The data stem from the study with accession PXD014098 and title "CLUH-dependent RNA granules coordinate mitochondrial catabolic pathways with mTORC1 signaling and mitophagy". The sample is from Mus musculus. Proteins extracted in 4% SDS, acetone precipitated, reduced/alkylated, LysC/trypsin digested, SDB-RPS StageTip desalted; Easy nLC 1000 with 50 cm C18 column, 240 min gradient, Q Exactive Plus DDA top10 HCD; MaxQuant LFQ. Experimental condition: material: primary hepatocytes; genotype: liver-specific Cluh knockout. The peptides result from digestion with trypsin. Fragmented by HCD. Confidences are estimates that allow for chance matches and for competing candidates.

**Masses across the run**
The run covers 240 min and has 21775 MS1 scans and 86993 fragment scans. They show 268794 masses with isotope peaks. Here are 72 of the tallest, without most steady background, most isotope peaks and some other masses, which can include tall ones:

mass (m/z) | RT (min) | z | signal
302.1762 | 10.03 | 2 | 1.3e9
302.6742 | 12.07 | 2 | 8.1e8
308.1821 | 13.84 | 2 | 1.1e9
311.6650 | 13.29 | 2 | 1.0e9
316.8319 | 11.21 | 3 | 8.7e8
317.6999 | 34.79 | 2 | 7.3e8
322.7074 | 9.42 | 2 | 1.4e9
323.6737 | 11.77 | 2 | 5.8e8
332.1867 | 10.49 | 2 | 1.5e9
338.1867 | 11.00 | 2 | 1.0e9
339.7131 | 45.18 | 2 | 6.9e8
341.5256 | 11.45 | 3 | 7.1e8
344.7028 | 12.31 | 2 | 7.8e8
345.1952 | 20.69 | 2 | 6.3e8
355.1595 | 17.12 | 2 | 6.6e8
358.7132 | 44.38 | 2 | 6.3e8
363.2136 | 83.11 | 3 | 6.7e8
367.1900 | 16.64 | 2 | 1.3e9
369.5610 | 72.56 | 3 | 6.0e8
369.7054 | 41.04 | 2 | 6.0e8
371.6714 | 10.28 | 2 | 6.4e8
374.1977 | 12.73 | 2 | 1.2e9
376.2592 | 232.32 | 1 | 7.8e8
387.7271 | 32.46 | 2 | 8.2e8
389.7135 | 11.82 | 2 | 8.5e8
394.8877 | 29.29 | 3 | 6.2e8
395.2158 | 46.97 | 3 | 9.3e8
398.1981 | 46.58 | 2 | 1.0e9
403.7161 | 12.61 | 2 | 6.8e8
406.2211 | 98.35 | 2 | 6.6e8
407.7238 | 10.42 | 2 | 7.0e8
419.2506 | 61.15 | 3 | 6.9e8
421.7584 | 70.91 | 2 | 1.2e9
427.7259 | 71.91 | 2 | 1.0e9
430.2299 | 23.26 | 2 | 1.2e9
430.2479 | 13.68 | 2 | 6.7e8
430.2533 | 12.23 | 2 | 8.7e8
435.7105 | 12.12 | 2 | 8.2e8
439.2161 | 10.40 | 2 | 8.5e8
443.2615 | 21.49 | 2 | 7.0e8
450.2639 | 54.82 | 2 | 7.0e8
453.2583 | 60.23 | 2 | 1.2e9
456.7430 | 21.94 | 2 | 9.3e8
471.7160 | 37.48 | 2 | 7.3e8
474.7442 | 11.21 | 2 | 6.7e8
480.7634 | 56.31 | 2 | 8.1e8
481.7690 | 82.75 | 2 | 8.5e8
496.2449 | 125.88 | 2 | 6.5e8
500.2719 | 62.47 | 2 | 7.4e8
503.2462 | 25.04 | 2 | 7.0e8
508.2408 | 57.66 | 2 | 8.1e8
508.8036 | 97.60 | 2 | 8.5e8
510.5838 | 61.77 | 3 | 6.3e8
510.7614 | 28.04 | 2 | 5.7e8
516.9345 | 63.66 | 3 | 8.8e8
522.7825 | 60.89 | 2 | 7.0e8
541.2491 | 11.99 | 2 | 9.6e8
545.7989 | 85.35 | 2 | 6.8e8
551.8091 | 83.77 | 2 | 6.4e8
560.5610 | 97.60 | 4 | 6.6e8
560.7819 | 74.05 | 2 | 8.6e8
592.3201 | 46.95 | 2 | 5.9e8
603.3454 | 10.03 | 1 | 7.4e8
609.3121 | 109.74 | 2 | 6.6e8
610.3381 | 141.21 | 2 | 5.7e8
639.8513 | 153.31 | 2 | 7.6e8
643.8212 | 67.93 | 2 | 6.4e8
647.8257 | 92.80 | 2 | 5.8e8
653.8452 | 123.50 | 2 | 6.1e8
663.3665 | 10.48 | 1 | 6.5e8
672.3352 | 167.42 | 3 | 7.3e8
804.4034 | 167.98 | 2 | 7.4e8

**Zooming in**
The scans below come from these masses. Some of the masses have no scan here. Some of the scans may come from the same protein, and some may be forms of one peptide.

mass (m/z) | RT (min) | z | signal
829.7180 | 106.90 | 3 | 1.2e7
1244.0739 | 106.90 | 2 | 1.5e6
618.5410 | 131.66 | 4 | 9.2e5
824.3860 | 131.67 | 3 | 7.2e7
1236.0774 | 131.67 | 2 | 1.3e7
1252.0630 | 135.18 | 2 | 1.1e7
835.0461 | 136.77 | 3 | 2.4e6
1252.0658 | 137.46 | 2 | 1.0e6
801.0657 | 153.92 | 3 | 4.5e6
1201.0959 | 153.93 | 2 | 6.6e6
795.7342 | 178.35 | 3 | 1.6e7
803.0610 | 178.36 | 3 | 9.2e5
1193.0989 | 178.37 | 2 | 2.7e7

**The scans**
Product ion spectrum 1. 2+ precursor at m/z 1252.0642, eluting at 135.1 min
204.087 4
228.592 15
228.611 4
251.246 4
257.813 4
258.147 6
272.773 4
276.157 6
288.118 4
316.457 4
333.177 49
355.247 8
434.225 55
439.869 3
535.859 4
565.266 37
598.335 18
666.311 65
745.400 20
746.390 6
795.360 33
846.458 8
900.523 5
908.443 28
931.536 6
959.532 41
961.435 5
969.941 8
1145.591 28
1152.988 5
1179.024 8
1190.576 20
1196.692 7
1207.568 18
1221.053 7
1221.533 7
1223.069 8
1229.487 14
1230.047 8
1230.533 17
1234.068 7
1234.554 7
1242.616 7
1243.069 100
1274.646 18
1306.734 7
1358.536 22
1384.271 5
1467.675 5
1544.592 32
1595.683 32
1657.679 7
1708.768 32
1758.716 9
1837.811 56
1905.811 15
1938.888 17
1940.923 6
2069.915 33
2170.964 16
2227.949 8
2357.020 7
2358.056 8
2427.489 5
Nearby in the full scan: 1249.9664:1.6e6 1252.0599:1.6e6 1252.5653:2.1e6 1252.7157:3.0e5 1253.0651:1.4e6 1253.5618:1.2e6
Shortlist: unidentified

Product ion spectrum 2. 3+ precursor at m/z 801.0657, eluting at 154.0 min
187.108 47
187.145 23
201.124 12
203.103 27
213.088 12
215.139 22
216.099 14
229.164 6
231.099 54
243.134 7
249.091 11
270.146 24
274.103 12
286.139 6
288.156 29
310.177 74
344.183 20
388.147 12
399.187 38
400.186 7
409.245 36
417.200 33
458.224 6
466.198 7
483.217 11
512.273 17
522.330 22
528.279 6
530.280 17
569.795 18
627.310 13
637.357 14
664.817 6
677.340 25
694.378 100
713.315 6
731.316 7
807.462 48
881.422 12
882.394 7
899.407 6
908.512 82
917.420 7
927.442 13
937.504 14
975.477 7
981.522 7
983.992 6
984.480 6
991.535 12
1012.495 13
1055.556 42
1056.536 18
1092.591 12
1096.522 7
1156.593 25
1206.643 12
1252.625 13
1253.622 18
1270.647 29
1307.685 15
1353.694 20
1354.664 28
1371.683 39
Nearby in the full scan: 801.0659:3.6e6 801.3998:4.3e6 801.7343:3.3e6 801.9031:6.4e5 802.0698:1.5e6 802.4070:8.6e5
Shortlist:
* SVTELNGDTITNTM(ox)TLGDIVYK, probability 99%
Matched peaks:
187.108 47 b2
187.145 23 internal TI-CO
201.124 12 internal VT
203.103 27 internal TE-CO
213.088 12 internal TE-H2O
215.139 22 internal TI
216.099 14 internal TN
229.164 6 n/a
231.099 54 internal TE
243.134 7 internal EL
249.091 11 internal TM(ox)
270.146 24 b3-H2O
274.103 12 internal GDT
286.139 6 internal LGD
288.156 29 b3
310.177 74 y2
344.183 20 internal TEL
388.147 12 internal NGDT
399.187 38 b4-H2O
400.186 7 internal LNGD
409.245 36 y3
417.200 33 b4
458.224 6 internal TELN
466.198 7 n/a
483.217 11 n/a
512.273 17 b5-H2O
522.330 22 y4
528.279 6 y9²⁺
530.280 17 b5
569.795 18 y10-H2O²⁺
627.310 13 n/a
637.357 14 y5
664.817 6 n/a
677.340 25 n/a
694.378 100 y6
713.315 6 n/a
731.316 7 n/a
807.462 48 y7
881.422 12 n/a
882.394 7 n/a
899.407 6 b9-H2O
908.512 82 y8
917.420 7 b9
927.442 13 n/a
937.504 14 n/a
975.477 7 n/a
981.522 7 n/a
983.992 6 y18-H2O²⁺
984.480 6 y18-NH3²⁺
991.535 12 n/a
1012.495 13 b10-H2O
1055.556 42 y9
1056.536 18 n/a
1092.591 12 y10-CH4SO
1096.522 7 n/a
1156.593 25 y10
1206.643 12 y11-CH4SO
1252.625 13 y11-H2O
1253.622 18 y11-NH3
1270.647 29 y11
1307.685 15 y12-CH4SO
1353.694 20 n/a
1354.664 28 y12-NH3
1371.683 39 y12

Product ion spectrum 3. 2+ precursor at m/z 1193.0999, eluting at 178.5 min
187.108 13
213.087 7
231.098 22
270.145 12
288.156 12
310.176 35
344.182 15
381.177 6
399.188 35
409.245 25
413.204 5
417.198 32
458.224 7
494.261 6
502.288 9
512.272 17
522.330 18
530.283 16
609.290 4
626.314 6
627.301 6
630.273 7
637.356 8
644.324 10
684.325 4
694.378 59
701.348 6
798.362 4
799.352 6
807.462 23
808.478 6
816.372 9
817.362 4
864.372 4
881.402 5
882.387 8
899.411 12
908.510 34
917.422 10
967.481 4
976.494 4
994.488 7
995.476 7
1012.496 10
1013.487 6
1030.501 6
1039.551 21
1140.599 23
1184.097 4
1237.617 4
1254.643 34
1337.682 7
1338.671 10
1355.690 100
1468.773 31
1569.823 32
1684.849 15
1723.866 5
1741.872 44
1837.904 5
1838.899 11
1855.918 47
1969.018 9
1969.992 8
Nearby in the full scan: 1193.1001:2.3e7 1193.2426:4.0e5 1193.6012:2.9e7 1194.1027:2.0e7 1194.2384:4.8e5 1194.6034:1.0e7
Relative to scan 2, this peptide measures about 15.99 Da lighter. The peaks in common include that scan's b9, y2, y3, y4, y5, y6, y7 and y8. Shifted by that mass: scan 2's y9 to 1039.551, y10 to 1140.599, y11 to 1254.643, y12 to 1355.690.
Shortlist:
* SVTELNGDTITNTMTLGDIVYK, probability 99%
Matched peaks:
187.108 13 b2
213.087 7 internal TE-H2O
231.098 22 internal TE
270.145 12 b3-H2O
288.156 12 b3
310.176 35 y2
344.182 15 internal TEL
381.177 6 n/a
399.188 35 b4-H2O
409.245 25 y3
413.204 5 n/a
417.198 32 b4
458.224 7 internal TELN
494.261 6 n/a
502.288 9 a5
512.272 17 b5-H2O
522.330 18 y4
530.283 16 b5
609.290 4 n/a
626.314 6 b6-H2O
627.301 6 b6-NH3
630.273 7 n/a
637.356 8 y5
644.324 10 b6
684.325 4 b7-NH3
694.378 59 y6
701.348 6 b7
798.362 4 b8-H2O
799.352 6 b8-NH3
807.462 23 y7
808.478 6 n/a
816.372 9 b8
817.362 4 n/a
864.372 4 n/a
881.402 5 n/a
882.387 8 n/a
899.411 12 b9-H2O
908.510 34 y8
917.422 10 b9
967.481 4 n/a
976.494 4 y18-NH3²⁺
994.488 7 n/a
995.476 7 n/a
1012.496 10 b10-H2O
1013.487 6 b10-NH3
1030.501 6 b10
1039.551 21 y9
1140.599 23 y10
1184.097 4 precursor-H2O²⁺
1237.617 4 y11-NH3
1254.643 34 y11
1337.682 7 y12-H2O
1338.671 10 y12-NH3
1355.690 100 y12
1468.773 31 y13
1569.823 32 y14
1684.849 15 y15
1723.866 5 y16-H2O
1741.872 44 y16
1837.904 5 y17-H2O
1838.899 11 y17-NH3
1855.918 47 y17
1969.018 9 n/a
1969.992 8 n/a

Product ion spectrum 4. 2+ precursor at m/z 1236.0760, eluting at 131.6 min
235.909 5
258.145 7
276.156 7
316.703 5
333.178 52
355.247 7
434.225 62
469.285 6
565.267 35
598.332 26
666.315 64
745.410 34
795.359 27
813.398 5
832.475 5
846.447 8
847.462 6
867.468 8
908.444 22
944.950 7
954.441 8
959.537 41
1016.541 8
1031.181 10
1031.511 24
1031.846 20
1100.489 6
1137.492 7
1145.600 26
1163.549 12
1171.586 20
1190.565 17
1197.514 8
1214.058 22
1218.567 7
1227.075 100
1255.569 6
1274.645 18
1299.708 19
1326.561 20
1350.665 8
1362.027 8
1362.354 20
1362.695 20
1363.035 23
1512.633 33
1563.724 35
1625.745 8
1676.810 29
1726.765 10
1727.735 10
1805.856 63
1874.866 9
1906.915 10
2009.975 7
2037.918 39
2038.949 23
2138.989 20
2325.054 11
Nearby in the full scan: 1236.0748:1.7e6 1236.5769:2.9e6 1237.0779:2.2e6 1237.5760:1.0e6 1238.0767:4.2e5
Shortlist:
* VVRNEFTLGEEC(cam)ELETMTGEK, probability 99%
Matched peaks:
235.909 5 n/a
258.145 7 y2-H2O
276.156 7 y2
316.703 5 n/a
333.178 52 y3
355.247 7 b3
434.225 62 y4
469.285 6 b4
565.267 35 y5
598.332 26 b5
666.315 64 y6
745.410 34 b6
795.359 27 y7
813.398 5 n/a
832.475 5 n/a
846.447 8 b7
847.462 6 n/a
867.468 8 n/a
908.444 22 y8
944.950 7 b16-H2O²⁺
954.441 8 n/a
959.537 41 b8
1016.541 8 b9
1031.181 10 n/a
1031.511 24 n/a
1031.846 20 n/a
1100.489 6 n/a
1137.492 7 n/a
1145.600 26 b10
1163.549 12 n/a
1171.586 20 n/a
1190.565 17 n/a
1197.514 8 y10
1214.058 22 n/a
1218.567 7 n/a
1227.075 100 precursor-H2O²⁺
1255.569 6 n/a
1274.645 18 b11
1299.708 19 n/a
1326.561 20 y11
1350.665 8 n/a
1362.027 8 n/a
1362.354 20 n/a
1362.695 20 n/a
1363.035 23 n/a
1512.633 33 y13
1563.724 35 b13
1625.745 8 n/a
1676.810 29 b14
1726.765 10 y15
1727.735 10 n/a
1805.856 63 b15
1874.866 9 n/a
1906.915 10 b16
2009.975 7 n/a
2037.918 39 b17
2038.949 23 n/a
2138.989 20 b18
2325.054 11 b20

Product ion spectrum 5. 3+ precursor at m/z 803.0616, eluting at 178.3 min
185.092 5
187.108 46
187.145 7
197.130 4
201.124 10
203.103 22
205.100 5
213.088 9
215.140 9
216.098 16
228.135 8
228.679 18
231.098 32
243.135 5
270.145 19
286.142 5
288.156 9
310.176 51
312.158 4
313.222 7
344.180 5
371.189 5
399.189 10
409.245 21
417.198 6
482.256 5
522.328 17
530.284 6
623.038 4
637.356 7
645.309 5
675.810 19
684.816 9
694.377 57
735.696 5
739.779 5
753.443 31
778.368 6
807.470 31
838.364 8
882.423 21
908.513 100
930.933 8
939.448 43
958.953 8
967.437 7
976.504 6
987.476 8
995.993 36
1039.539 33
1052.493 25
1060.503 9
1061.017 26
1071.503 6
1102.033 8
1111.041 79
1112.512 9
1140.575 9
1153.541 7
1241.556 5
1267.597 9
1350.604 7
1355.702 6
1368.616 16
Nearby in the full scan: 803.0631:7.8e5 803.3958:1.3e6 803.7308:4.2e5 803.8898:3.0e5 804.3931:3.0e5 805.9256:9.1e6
Compared with scan 3, this peptide measures about 21.98 Da heavier. The peaks in common include that scan's y3, y4, y5, y6, y7, y8, y9 and y12. Shifted by that mass: scan 3's b8 to 838.364, b10 to 1052.493.
Shortlist:
* SVTELNGDTITNTMTLGDIVYK with a sodium ion in place of a proton (+21.982 Da); the site is not settled, probability 90%
Matched peaks:
185.092 5 n/a
187.108 46 b2
187.145 7 internal TI-CO
197.130 4 internal TI-H2O
201.124 10 internal VT
203.103 22 internal TE-CO
205.100 5 n/a
213.088 9 internal TE-H2O
215.140 9 internal TI
216.098 16 internal TN
228.135 8 internal LN
228.679 18 n/a
231.098 32 internal TE
243.135 5 internal EL
270.145 19 b3-H2O
286.142 5 internal LGD
288.156 9 b3
310.176 51 y2
312.158 4 n/a
313.222 7 n/a
344.180 5 internal TEL
371.189 5 n/a
399.189 10 b4-H2O
409.245 21 y3
417.198 6 b4
482.256 5 n/a
522.328 17 y4
530.284 6 b5
623.038 4 n/a
637.356 7 y5
645.309 5 n/a
675.810 19 n/a
684.816 9 n/a
694.377 57 y6
735.696 5 n/a
739.779 5 n/a
753.443 31 n/a
778.368 6 n/a
807.470 31 y7
838.364 8 b8
882.423 21 y16²⁺
908.513 100 y8
930.933 8 y17-NH3²⁺
939.448 43 y17²⁺
958.953 8 n/a
967.437 7 n/a
976.504 6 n/a
987.476 8 y18-NH3²⁺
995.993 36 y18²⁺
1039.539 33 y9
1052.493 25 b10
1060.503 9 y19²⁺
1061.017 26 n/a
1071.503 6 n/a
1102.033 8 y20-H2O²⁺
1111.041 79 y20²⁺
1112.512 9 n/a
1140.575 9 n/a
1153.541 7 b11
1241.556 5 n/a
1267.597 9 b12
1350.604 7 b13-H2O
1355.702 6 y12
1368.616 16 b13

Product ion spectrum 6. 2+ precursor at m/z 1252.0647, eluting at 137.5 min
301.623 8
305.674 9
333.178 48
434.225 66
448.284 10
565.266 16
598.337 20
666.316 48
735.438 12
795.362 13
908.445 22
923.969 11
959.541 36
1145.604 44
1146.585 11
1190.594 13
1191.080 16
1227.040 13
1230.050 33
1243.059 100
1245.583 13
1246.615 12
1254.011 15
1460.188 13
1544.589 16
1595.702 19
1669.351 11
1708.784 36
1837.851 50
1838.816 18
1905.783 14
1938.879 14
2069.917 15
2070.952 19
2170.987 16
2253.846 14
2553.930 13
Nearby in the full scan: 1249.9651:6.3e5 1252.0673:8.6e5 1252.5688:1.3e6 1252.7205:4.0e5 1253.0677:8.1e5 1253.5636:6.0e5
Shortlist: no confident match

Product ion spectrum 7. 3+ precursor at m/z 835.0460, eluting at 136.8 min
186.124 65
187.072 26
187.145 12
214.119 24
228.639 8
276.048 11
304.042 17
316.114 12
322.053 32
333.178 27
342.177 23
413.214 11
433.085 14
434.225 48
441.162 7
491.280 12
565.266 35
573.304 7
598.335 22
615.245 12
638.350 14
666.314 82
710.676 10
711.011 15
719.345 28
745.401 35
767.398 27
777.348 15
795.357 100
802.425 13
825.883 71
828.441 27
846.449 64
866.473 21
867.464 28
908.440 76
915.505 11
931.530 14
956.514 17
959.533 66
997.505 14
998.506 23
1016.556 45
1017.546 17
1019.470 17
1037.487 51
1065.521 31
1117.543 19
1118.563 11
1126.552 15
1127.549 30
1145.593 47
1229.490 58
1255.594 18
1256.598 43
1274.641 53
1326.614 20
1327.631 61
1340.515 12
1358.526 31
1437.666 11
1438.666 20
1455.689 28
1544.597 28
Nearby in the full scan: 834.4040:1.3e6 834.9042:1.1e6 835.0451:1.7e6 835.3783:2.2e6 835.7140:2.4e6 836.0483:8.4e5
Shortlist: unknown

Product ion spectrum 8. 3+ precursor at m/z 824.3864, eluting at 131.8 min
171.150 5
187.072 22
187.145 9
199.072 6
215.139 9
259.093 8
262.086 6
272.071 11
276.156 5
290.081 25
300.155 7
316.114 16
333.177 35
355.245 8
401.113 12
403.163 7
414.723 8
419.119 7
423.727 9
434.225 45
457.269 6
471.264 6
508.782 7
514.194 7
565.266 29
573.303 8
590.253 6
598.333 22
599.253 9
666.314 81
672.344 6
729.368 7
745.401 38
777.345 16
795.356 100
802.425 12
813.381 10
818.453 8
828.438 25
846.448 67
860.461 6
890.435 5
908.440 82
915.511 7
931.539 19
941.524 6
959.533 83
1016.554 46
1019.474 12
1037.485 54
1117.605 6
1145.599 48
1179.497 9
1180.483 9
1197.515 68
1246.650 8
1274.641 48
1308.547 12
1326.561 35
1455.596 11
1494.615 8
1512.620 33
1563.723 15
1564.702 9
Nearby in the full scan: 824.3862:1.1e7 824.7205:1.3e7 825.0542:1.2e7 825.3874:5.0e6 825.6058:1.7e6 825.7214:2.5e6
Same neutral mass as scan 4, at another charge and at about the same time. Recurring here: that scan's y4, y5, y6, y7, y8, y10, y11 and y13.
Shortlist:
* VVRNEFTLGEEC(cam)ELETMTGEK, probability 99%
Matched peaks:
171.150 5 a2
187.072 22 internal GE
187.145 9 internal TL-CO
199.072 6 n/a
215.139 9 internal TL
259.093 8 internal EE
262.086 6 internal EC(cam)-CO
272.071 11 internal EC(cam)-H2O
276.156 5 y2
290.081 25 internal EC(cam)
300.155 7 internal LGE
316.114 16 internal GEE
333.177 35 y3
355.245 8 b3
401.113 12 n/a
403.163 7 internal C(cam)EL
414.723 8 b7-H2O²⁺
419.119 7 n/a
423.727 9 b7²⁺
434.225 45 y4
457.269 6 n/a
471.264 6 b8-H2O²⁺
508.782 7 b9²⁺
514.194 7 n/a
565.266 29 y5
573.303 8 b10²⁺
590.253 6 y10-H2O²⁺
598.333 22 b5
599.253 9 n/a
666.314 81 y6
672.344 6 n/a
729.368 7 n/a
745.401 38 b6
777.345 16 y7-H2O
795.356 100 y7
802.425 12 n/a
813.381 10 n/a
818.453 8 a7
828.438 25 b7-H2O
846.448 67 b7
860.461 6 n/a
890.435 5 y8-H2O
908.440 82 y8
915.511 7 n/a
931.539 19 a8
941.524 6 b8-H2O
959.533 83 b8
1016.554 46 b9
1019.474 12 b17²⁺
1037.485 54 y9
1117.605 6 a10
1145.599 48 b10
1179.497 9 y10-H2O
1180.483 9 y10-NH3
1197.515 68 y10
1246.650 8 a11
1274.641 48 b11
1308.547 12 y11-H2O
1326.561 35 y11
1455.596 11 y12
1494.615 8 y13-H2O
1512.620 33 y13
1563.723 15 b13
1564.702 9 n/a

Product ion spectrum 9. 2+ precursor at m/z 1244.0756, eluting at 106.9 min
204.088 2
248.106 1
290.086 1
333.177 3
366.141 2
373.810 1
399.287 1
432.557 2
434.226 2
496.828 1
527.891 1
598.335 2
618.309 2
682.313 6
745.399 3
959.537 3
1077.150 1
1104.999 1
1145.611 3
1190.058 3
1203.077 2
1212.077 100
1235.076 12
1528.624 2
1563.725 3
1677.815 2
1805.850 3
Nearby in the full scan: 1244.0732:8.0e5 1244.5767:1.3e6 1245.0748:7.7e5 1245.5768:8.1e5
Relative to scan 4, the neutral mass is about 16.00 Da heavier. Shared peaks include scan 4's b5, b6, b8, b10, b13, b15, y3 and y4. Moved by the same mass: that scan's y6 to 682.313, y13 to 1528.624.
Shortlist:
* VVRNEFTLGEEC(cam)ELETM(ox)TGEK, probability 90%
Matched peaks:
204.088 2 n/a
248.106 1 n/a
290.086 1 n/a
333.177 3 y3
366.141 2 n/a
373.810 1 n/a
399.287 1 n/a
432.557 2 n/a
434.226 2 y4
496.828 1 n/a
527.891 1 n/a
598.335 2 b5
618.309 2 n/a
682.313 6 y6
745.399 3 b6
959.537 3 b8
1077.150 1 n/a
1104.999 1 n/a
1145.611 3 b10
1190.058 3 n/a
1203.077 2 n/a
1212.077 100 precursor-CH4SO²⁺
1235.076 12 precursor-H2O²⁺
1528.624 2 y13
1563.725 3 b13
1677.815 2 n/a
1805.850 3 b15

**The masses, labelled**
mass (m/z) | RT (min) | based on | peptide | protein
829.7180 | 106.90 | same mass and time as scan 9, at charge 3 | VVRNEFTLGEEC(cam)ELETM(ox)TGEK | Fabp1
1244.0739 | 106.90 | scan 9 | VVRNEFTLGEEC(cam)ELETM(ox)TGEK | Fabp1
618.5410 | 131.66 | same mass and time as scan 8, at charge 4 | VVRNEFTLGEEC(cam)ELETMTGEK | Fabp1
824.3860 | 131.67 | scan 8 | VVRNEFTLGEEC(cam)ELETMTGEK | Fabp1
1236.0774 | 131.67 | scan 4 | VVRNEFTLGEEC(cam)ELETMTGEK | Fabp1
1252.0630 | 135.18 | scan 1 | no label | -
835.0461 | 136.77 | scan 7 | no label | -
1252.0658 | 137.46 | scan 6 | no label | -
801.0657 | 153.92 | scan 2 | SVTELNGDTITNTM(ox)TLGDIVYK | Fabp1
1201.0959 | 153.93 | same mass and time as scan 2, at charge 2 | SVTELNGDTITNTM(ox)TLGDIVYK | Fabp1
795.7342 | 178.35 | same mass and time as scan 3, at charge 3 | SVTELNGDTITNTMTLGDIVYK | Fabp1
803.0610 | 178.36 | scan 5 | SVTELNGDTITNTMTLGDIVYK, carrying a sodium ion in place of a proton (+21.982 Da) at an undetermined site | Fabp1
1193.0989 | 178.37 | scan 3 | SVTELNGDTITNTMTLGDIVYK | Fabp1

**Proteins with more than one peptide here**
- Scans 2, 3, 4, 5, 8 and 9: 2 peptides of Fatty acid-binding protein, liver (Fabp1, P12710). These scans cover residues 58-78 and 100-121 of its 127 residues.